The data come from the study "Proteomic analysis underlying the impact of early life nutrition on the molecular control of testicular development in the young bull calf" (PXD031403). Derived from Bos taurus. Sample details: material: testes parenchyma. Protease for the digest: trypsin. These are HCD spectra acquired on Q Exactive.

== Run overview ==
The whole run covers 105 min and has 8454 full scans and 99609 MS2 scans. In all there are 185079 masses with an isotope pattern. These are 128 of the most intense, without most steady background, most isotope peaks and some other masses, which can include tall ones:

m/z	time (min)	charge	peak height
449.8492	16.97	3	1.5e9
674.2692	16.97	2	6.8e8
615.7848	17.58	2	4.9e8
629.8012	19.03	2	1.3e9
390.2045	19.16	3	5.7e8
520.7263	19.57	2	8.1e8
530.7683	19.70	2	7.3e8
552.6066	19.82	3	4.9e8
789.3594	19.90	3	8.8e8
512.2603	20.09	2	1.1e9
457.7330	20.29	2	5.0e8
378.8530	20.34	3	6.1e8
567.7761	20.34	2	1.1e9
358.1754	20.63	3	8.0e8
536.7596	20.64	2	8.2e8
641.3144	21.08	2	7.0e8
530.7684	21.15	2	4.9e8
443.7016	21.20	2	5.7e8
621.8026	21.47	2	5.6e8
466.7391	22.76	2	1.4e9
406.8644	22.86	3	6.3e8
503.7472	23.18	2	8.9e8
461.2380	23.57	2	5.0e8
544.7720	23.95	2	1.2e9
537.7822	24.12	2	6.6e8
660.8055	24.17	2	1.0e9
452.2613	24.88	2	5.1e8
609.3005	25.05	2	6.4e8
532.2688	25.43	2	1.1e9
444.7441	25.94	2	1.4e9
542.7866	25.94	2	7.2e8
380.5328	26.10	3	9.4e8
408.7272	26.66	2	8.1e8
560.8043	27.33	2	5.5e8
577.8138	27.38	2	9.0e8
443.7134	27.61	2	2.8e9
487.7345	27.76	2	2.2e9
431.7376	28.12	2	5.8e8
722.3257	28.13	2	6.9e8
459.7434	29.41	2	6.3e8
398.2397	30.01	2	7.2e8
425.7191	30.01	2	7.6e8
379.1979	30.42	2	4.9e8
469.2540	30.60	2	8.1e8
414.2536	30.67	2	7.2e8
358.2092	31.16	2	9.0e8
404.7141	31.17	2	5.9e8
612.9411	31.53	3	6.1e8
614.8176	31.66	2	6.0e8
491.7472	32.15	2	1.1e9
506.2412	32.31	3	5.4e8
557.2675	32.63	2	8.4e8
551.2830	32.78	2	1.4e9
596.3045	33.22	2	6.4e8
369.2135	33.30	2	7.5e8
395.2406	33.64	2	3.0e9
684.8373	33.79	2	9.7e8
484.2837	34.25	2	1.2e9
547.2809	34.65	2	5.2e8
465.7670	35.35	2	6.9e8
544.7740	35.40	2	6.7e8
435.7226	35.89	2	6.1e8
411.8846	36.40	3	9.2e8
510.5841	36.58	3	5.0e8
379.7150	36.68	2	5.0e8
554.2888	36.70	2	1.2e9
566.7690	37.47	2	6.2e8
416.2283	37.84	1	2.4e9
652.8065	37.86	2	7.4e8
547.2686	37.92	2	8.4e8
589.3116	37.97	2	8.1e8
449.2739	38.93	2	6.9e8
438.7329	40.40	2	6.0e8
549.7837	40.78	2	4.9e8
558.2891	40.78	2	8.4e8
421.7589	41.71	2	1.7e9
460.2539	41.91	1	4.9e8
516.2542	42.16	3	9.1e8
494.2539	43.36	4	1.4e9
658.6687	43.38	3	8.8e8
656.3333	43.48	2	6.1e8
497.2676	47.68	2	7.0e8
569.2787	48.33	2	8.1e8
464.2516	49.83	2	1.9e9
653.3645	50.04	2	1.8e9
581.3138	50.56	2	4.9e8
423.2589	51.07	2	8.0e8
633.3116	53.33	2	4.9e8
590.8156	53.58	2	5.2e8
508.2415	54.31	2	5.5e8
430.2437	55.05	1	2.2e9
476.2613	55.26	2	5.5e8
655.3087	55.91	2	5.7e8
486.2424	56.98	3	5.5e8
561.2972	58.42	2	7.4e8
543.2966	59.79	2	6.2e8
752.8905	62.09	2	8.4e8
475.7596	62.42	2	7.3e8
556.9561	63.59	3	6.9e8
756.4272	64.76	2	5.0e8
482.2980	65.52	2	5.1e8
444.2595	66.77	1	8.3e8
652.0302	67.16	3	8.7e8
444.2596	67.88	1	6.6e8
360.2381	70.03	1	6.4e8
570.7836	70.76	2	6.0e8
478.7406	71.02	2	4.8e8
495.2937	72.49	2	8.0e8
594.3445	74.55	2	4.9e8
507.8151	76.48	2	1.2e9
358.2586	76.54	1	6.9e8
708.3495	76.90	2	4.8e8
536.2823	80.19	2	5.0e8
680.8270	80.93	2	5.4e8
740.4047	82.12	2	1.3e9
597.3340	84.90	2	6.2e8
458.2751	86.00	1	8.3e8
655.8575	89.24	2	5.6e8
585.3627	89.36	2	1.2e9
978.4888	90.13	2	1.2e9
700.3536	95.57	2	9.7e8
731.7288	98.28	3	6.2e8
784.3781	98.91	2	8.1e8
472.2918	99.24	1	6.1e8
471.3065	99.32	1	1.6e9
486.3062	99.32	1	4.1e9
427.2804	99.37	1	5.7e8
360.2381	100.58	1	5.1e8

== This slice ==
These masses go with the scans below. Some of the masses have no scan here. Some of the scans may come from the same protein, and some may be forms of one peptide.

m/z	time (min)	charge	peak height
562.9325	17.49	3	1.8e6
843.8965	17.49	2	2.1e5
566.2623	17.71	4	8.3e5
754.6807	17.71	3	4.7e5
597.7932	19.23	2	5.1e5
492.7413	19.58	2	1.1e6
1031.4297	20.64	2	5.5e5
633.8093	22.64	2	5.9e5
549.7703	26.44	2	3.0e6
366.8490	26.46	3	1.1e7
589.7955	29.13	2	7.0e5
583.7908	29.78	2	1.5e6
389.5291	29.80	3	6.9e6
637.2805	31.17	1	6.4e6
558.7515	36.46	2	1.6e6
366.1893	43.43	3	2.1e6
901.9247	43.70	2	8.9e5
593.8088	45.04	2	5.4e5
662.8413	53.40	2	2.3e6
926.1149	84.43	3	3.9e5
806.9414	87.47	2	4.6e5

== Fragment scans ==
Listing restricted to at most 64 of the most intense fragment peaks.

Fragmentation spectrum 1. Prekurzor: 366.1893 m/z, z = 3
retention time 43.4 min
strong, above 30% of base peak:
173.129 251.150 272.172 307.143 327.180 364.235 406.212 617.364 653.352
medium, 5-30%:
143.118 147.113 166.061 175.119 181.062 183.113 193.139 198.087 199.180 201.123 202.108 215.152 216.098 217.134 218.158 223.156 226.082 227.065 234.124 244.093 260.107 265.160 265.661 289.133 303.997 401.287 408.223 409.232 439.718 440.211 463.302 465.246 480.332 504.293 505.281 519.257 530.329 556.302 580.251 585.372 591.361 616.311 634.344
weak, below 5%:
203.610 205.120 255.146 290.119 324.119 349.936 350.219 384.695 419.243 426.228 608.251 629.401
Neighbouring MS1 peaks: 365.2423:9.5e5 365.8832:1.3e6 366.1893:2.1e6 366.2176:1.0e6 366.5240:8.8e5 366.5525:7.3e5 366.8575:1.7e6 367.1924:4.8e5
ID: SLQDPFHPR (99%)
Fragment annotation: 175.119 is y_1 | 272.172 is y_2 | 409.232 is y_3 | 205.120 is y_3(2+) | 556.302 is y_4 | 653.352 is y_5 | 327.180 is y_5(2+) | 384.695 is y_6(2+) | 201.123 is b_2 | 255.146 is y_2-17 | 439.718 is y_7-18(2+) | 440.211 is y_7-17(2+) | 183.113 is b_2-18 | 173.129 is a_2
Likely also present: LHIVQVVC(cam)K (3+, m/z 365.88): 147.113 is y_1 | 251.150 is b_2 | 307.143 is y_2 | 364.235 is b_3 | 406.212 is y_3 | 463.302 is b_4 | 505.281 is y_4 | 591.361 is b_5

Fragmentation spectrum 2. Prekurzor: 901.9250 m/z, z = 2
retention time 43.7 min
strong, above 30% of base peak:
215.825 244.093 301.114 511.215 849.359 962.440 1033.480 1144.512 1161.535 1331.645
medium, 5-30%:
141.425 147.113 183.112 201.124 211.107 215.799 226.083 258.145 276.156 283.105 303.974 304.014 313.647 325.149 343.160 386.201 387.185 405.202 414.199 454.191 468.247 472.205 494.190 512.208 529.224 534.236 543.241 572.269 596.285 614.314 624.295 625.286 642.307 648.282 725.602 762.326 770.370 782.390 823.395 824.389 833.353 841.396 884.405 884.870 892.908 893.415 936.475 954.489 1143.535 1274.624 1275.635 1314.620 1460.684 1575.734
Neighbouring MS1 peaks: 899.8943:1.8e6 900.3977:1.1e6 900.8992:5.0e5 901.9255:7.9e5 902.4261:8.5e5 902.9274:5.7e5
ID: EVNEGIQALSNNEEEK (99%)
Fragment annotation: 147.113 is y_1 | 276.156 is y_2 | 405.202 is y_3 | 534.236 is y_4 | 648.282 is y_5 | 762.326 is y_6 | 849.359 is y_7 | 962.440 is y_8 | 1033.480 is y_9 | 1161.535 is y_10 | 1274.624 is y_11 | 1331.645 is y_12 | 1460.684 is y_13 | 343.160 is b_3 | 472.205 is b_4 | 529.224 is b_5 | 642.307 is b_6 | 770.370 is b_7 | 841.396 is b_8 | 954.489 is b_9 | 258.145 is y_2-18 | 387.185 is y_3-18 | 1143.535 is y_10-18 | 1144.512 is y_10-17 | 572.269 is y_10-18(2+) | 1314.620 is y_12-17 | 211.107 is b_2-18 | 325.149 is b_3-18 | 454.191 is b_4-18 | 511.215 is b_5-18 | 624.295 is b_6-18 | 625.286 is b_6-17 | 823.395 is b_8-18 | 824.389 is b_8-17 | 936.475 is b_9-18 | 201.124 is a_2 | 614.314 is a_6 | 892.908 is precursor-18(2+) | 893.415 is precursor-17(2+) | 226.083 is int. NE-18 | 244.093 is int. NE | 283.105 is int. NEG-18 | 301.114 is int. NEG | 386.201 is int. ALSN | 414.199 is int. NEGI | 1275.635 is y_11 M+1

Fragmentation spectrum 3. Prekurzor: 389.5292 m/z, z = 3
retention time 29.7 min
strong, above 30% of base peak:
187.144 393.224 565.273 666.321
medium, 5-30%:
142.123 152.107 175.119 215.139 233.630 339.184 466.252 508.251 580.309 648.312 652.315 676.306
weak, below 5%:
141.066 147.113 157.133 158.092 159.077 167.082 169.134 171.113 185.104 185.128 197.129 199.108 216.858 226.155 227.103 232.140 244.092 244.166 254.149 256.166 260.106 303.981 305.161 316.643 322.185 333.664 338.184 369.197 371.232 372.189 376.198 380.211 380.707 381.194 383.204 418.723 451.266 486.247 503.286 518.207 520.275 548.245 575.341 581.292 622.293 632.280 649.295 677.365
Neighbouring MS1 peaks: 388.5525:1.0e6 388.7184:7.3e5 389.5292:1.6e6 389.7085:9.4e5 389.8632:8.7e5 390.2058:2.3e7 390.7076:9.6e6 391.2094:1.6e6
ID: AGMAAIADPHGR (90%)
Fragment annotation: 175.119 is y_1 | 232.140 is y_2 | 369.197 is y_3 | 185.104 is y_3(2+) | 466.252 is y_4 | 233.630 is y_4(2+) | 652.315 is y_6 | 383.204 is y_7(2+) | 418.723 is y_8(2+) | 260.106 is b_3 | 158.092 is y_1-17

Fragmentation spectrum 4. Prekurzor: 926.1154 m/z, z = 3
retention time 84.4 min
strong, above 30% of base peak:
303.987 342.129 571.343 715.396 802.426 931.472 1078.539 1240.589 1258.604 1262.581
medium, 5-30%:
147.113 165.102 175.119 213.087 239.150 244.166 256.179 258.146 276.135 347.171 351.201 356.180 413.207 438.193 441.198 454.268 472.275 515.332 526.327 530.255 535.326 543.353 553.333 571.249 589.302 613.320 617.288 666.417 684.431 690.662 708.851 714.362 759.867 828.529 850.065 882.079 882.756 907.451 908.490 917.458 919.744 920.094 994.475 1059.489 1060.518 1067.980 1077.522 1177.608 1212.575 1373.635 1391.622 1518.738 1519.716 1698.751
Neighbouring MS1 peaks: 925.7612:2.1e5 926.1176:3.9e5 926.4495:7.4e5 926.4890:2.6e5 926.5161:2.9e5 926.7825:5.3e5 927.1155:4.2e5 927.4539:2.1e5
ID: EGVLHEELSTYPDEVFESPSEAALK (90%)
Fragment annotation: 147.113 is y_1 | 715.396 is y_7 | 802.426 is y_8 | 931.472 is y_9 | 1078.539 is y_10 | 1177.608 is y_11 | 589.302 is y_11(2+) | 1518.738 is y_14 | 759.867 is y_14(2+) | 907.451 is b_8 | 994.475 is b_9 | 1258.604 is b_11 | 1060.518 is y_10-18 | 1077.522 is b_10-18 | 1240.589 is b_11-18 | 258.146 is a_3 | 920.094 is precursor-18(3+) | 342.129 is int. PDE | 441.198 is int. PDEV

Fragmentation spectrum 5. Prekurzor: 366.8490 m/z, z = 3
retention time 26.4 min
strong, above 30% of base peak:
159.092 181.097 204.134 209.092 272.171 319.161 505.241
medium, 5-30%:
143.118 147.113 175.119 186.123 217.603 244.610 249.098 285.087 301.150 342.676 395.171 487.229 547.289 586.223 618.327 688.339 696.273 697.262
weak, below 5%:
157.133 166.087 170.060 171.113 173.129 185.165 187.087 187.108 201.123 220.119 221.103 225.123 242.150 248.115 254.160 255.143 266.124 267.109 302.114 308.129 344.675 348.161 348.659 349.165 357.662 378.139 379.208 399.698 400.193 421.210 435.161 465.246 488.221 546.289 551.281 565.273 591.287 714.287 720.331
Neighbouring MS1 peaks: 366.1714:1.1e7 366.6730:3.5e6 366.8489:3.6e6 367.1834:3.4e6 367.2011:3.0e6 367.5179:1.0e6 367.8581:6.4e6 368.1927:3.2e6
ID: LQHEGFDPR (99%)
Fragment annotation: 175.119 is y_1 | 272.171 is y_2 | 591.287 is y_5 | 720.331 is y_6 | 242.150 is b_2 | 379.208 is b_3 | 565.273 is b_5 | 254.160 is y_2-18 | 255.143 is y_2-17 | 225.123 is b_2-17 | 348.161 is b_6-17(2+)

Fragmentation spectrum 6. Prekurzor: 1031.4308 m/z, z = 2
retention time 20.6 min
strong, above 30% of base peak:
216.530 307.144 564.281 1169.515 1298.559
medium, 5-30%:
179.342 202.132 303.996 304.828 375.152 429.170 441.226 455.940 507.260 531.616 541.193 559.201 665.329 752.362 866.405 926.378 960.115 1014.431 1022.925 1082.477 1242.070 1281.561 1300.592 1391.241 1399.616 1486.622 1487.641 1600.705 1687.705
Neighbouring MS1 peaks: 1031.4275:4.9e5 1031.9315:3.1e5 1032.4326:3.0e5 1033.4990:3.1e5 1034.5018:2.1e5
ID: TGTDSNSTESSENSTGSLC(cam)K (99%)
Fragment annotation: 307.144 is y_2 | 507.260 is y_4 | 564.281 is y_5 | 665.329 is y_6 | 752.362 is y_7 | 866.405 is y_8 | 1082.477 is y_10 | 1169.515 is y_11 | 1298.559 is y_12 | 1399.616 is y_13 | 1486.622 is y_14 | 1687.705 is y_16 | 375.152 is b_4 | 559.201 is b_6-17 | 1022.925 is precursor-17(2+)

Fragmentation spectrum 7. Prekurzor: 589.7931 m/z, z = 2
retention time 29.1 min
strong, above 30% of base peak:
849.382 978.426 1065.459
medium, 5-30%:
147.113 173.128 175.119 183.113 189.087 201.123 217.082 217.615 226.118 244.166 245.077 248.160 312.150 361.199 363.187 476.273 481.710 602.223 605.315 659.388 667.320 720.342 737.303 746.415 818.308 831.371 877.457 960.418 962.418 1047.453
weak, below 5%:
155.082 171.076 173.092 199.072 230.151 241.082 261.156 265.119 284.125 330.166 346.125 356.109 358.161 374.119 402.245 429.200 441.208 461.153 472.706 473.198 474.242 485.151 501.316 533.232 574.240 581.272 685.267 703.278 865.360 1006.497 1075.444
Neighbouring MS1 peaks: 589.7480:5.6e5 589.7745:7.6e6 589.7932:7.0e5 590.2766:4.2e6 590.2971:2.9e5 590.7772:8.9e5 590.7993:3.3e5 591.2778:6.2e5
ID: ATEMSSAVVQR (90%)
Fragment annotation: 175.119 is y_1 | 402.245 is y_3 | 501.316 is y_4 | 659.388 is y_6 | 746.415 is y_7 | 877.457 is y_8 | 1006.497 is y_9 | 173.092 is b_2 | 155.082 is b_2-18 | 284.125 is b_3-18
Likely also present: ISEEDELDTK (2+, m/z 589.77): 147.113 is y_1 | 201.123 is b_2 | 248.160 is y_2 | 330.166 is b_3 | 363.187 is y_3 | 476.273 is y_4 | 574.240 is b_5 | 605.315 is y_5 | 703.278 is b_6 | 720.342 is y_6 | 849.382 is y_7 | 978.426 is y_8 | 1065.459 is y_9

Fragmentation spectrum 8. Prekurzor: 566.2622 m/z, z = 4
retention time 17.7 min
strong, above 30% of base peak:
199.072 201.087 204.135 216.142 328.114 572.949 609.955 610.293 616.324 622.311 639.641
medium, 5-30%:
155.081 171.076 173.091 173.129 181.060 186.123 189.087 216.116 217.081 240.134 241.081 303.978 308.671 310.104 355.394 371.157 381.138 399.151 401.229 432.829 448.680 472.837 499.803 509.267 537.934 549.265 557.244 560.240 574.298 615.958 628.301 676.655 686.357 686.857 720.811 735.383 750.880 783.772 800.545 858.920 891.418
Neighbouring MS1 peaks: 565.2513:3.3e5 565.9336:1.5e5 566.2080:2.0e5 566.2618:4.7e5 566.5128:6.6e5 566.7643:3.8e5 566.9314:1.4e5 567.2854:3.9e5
ID: ESEAESEEKPESEGKPVSEGK (99%)
Fragment annotation: 204.135 is y_2 | 616.324 is y_6 | 308.671 is y_6(2+) | 401.229 is y_8(2+) | 509.267 is y_10(2+) | 622.311 is y_12(2+) | 686.357 is y_13(2+) | 750.880 is y_14(2+) | 858.920 is y_16(2+) | 572.949 is y_16(3+) | 615.958 is y_17(3+) | 639.641 is y_18(3+) | 217.081 is b_2 | 186.123 is y_2-18 | 199.072 is b_2-18 | 328.114 is b_3-18 | 399.151 is b_4-18 | 189.087 is a_2 | 173.091 is int. EA-28 | 201.087 is int. EA | 686.857 is y_13(2+) M+1

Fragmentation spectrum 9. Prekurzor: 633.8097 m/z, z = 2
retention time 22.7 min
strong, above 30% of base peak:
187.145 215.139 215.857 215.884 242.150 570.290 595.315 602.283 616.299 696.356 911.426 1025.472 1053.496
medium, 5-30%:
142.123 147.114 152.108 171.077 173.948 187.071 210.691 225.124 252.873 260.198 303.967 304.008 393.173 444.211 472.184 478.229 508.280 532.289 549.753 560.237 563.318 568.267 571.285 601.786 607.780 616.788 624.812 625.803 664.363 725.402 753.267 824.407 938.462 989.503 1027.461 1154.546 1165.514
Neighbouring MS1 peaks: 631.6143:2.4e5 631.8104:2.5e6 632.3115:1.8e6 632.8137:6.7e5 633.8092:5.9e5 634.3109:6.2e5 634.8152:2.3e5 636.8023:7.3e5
ID: LQNSC(cam)TSSITR (99%)
Fragment annotation: 563.318 is y_5 | 664.363 is y_6 | 911.426 is y_8 | 1025.472 is y_9 | 242.150 is b_2 | 568.267 is y_10-18(2+) | 225.124 is b_2-17 | 624.812 is precursor-18(2+)

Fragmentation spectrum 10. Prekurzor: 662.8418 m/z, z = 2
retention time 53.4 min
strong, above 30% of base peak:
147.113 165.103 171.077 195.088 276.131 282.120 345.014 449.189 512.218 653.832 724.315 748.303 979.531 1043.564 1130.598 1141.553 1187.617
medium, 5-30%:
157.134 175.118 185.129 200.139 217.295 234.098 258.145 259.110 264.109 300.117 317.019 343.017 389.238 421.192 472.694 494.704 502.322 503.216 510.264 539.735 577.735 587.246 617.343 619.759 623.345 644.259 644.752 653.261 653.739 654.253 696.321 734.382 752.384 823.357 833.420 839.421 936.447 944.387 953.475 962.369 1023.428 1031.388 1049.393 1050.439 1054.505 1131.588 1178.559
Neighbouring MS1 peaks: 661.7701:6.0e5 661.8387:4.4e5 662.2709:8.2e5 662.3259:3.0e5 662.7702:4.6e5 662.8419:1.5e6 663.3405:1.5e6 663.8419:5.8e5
ID: HGSPITDDLLEK (99%)
Fragment annotation: 147.113 is y_1 | 389.238 is y_3 | 502.322 is y_4 | 617.343 is y_5 | 833.420 is y_7 | 1043.564 is y_9 | 1130.598 is y_10 | 1187.617 is y_11 | 195.088 is b_2 | 282.120 is b_3 | 823.357 is b_8 | 936.447 is b_9 | 1178.559 is b_11 | 258.145 is y_2-18 | 264.109 is b_3-18 | 653.832 is precursor-18(2+)
Likely also present: ALSTNSELSTFR (2+, m/z 663.34): 175.118 is y_1 | 185.129 is b_2 | 510.264 is y_4 | 839.421 is y_7 | 953.475 is y_8 | 1141.553 is y_10

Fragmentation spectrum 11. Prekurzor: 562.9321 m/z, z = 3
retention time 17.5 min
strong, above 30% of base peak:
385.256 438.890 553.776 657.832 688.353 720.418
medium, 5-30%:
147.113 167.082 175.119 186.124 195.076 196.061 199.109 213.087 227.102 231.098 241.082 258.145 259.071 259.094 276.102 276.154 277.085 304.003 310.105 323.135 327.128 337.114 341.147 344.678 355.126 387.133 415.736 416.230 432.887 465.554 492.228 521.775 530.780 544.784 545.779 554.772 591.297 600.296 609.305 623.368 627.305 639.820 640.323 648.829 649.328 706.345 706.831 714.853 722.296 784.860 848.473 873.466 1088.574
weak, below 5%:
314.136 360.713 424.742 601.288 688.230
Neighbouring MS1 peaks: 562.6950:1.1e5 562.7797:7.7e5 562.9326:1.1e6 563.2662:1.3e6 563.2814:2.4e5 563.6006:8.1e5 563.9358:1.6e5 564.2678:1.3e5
ID: EENPESQGKPVSEEK (99%)
Fragment annotation: 147.113 is y_1 | 276.154 is y_2 | 492.228 is y_4 | 591.297 is y_5 | 688.353 is y_6 | 344.678 is y_6(2+) | 873.466 is y_8 | 1088.574 is y_10 | 544.784 is y_10(2+) | 609.305 is y_11(2+) | 657.832 is y_12(2+) | 438.890 is y_12(3+) | 714.853 is y_13(2+) | 259.094 is b_2 | 258.145 is y_2-18 | 600.296 is y_11-18(2+) | 648.829 is y_12-18(2+) | 649.328 is y_12-17(2+) | 706.345 is y_13-17(2+) | 241.082 is b_2-18 | 355.126 is b_3-18 | 231.098 is a_2 | 186.124 is int. GK | 199.109 is int. PE-28 | 227.102 is int. PE | 314.136 is int. PES | 323.135 is int. ENP-18 | 341.147 is int. ENP

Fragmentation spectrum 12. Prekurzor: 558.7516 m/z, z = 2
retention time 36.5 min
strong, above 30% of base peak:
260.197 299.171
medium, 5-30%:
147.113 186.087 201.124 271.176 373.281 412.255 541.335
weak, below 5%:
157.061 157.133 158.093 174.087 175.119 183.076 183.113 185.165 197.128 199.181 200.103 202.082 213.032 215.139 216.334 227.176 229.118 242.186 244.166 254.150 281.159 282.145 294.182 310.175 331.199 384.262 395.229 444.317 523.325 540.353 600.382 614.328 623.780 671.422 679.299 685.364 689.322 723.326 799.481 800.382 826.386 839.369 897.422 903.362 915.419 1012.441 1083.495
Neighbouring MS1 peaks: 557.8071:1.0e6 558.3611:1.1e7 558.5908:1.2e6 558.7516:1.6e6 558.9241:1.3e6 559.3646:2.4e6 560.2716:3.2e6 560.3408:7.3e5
ID: NSDDAPWSPK (90%)
Fragment annotation: 147.113 is y_1 | 244.166 is y_2 | 331.199 is y_3 | 614.328 is y_5 | 685.364 is y_6 | 800.382 is y_7 | 915.419 is y_8 | 202.082 is b_2 | 897.422 is y_8-18 | 174.087 is a_2

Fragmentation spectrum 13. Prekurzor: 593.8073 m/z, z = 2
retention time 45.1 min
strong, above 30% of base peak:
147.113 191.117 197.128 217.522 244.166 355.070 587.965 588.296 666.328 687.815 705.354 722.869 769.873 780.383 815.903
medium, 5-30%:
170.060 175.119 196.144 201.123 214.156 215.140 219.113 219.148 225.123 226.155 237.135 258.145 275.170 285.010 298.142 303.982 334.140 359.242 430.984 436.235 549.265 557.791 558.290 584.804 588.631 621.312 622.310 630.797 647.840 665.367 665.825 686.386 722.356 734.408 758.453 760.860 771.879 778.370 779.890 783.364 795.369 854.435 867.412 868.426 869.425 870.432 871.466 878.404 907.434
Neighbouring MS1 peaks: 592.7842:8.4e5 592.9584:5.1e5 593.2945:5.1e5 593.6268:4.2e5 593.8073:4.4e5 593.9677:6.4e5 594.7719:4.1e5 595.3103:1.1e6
ID: ESVHLETFPK (90%)
Fragment annotation: 147.113 is y_1 | 244.166 is y_2 | 734.408 is y_6 | 871.466 is y_7 | 436.235 is y_7(2+) | 226.155 is y_2-18 | 854.435 is y_7-17 | 298.142 is b_3-18 | 778.370 is b_7-18 | 584.804 is precursor-18(2+)

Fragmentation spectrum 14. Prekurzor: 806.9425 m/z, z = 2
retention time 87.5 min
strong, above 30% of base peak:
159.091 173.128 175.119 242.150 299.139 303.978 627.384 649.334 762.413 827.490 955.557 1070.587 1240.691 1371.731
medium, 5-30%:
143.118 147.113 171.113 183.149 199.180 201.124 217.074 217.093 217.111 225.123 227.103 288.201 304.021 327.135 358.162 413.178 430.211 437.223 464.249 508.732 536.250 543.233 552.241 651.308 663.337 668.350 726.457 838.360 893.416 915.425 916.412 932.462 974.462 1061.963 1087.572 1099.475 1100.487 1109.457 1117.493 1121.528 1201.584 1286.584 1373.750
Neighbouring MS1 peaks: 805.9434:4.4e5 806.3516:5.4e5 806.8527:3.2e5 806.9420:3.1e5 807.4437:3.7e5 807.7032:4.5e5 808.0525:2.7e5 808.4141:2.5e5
ID: IQMGIDQTVPLLER (99%)
Fragment annotation: 175.119 is y_1 | 627.384 is y_5 | 726.457 is y_6 | 955.557 is y_8 | 1070.587 is y_9 | 1240.691 is y_11 | 1371.731 is y_12 | 242.150 is b_2 | 430.211 is b_4 | 225.123 is b_2-17

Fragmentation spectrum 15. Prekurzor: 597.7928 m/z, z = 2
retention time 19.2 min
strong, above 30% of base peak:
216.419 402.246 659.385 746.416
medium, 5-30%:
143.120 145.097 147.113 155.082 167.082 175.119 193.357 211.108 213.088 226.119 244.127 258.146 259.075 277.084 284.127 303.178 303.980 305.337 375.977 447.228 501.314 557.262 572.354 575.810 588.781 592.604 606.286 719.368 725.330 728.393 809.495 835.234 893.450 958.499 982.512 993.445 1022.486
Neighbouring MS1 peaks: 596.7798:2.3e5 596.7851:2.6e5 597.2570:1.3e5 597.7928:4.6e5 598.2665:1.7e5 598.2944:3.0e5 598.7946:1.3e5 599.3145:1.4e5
Relative to scan 7, the neutral mass is about 16.00 Da heavier. The peaks in common include that scan's y_1, y_3, y_4, y_6 and y_7. Shifted by that mass: scan 7's y_8 to 893.450, y_9 to 1022.486.
ID: ATEM(ox)SSAVVQR (99%)
Fragment annotation: 175.119 is y_1 | 303.178 is y_2 | 402.246 is y_3 | 501.314 is y_4 | 572.354 is y_5 | 659.385 is y_6 | 746.416 is y_7 | 893.450 is y_8 | 447.228 is y_8(2+) | 1022.486 is y_9 | 958.499 is y_9-64 | 155.082 is b_2-18 | 284.127 is b_3-18 | 145.097 is a_2 | 258.146 is int. SAV | 259.075 is int. EM(ox)-18 | 277.084 is int. EM(ox)

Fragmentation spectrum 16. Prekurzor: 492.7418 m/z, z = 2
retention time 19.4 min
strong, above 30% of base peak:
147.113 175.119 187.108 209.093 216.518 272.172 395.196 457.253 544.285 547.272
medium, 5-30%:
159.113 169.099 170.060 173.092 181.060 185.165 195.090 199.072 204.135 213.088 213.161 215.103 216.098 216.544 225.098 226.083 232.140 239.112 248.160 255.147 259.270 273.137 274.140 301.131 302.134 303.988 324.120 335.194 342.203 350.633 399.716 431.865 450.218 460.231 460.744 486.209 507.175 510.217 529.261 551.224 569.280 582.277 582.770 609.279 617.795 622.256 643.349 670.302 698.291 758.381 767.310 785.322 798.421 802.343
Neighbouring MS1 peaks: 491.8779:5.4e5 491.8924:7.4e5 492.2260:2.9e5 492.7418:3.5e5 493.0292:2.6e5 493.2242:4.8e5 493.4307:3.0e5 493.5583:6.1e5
ID: EPDVSPQGR (99%)
Fragment annotation: 175.119 is y_1 | 232.140 is y_2 | 457.253 is y_4 | 544.285 is y_5 | 643.349 is y_6 | 758.381 is y_7 | 209.093 is b_2-18 | 324.120 is b_3-18 | 510.217 is b_5-18 | 302.134 is int. DVS

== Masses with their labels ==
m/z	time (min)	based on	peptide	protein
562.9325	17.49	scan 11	EENPESQGKPVSEEK	TCEAL4
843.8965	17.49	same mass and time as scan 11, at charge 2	EENPESQGKPVSEEK	TCEAL4
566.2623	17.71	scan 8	ESEAESEEKPESEGKPVSEGK	TCEAL4
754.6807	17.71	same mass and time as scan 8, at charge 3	ESEAESEEKPESEGKPVSEGK	TCEAL4
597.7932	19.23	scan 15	ATEM(ox)SSAVVQR	FNBP4
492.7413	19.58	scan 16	EPDVSPQGR	MRC2
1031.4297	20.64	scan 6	TGTDSNSTESSENSTGSLC(cam)K	FNBP4
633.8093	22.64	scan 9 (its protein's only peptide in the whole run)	LQNSC(cam)TSSITR	TMEM120A (rests on one peptide)
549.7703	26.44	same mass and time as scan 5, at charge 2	LQHEGFDPR	SLC27A1
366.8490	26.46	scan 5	LQHEGFDPR	SLC27A1
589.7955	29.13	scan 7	ATEMSSAVVQR	FNBP4
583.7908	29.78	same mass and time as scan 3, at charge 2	AGMAAIADPHGR	a variant or close relative of SLC27A1
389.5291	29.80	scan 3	AGMAAIADPHGR	a variant or close relative of SLC27A1
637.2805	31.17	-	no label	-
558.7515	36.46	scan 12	NSDDAPWSPK	PHF8
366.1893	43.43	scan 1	SLQDPFHPR	TCEAL4
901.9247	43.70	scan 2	EVNEGIQALSNNEEEK	FNBP4
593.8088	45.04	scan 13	ESVHLETFPK	SIN3A
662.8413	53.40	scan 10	HGSPITDDLLEK	NLN
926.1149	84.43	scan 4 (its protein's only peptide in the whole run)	EGVLHEELSTYPDEVFESPSEAALK	RHBDF1 (rests on one peptide)
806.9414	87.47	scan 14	IQMGIDQTVPLLER	BORCS5

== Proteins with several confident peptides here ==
- Scans 1, 8 and 11: 3 peptides of Transcription elongation factor A protein-like 4 (TCEAL4, A0AAA9TRF8). These scans cover residues 170-184, 187-207 and 295-303 of its 325 residues.
- Scans 2, 6, 7 and 15: 3 peptides of Formin-binding protein 4 (FNBP4, F1MD78). These scans cover residues 306-321, 657-676 and 796-806 of its 1015 residues.
- Scans 3 and 5: 2 peptides of Long-chain fatty acid transport protein 1 (SLC27A1, Q3ZKN0) or of its close relatives.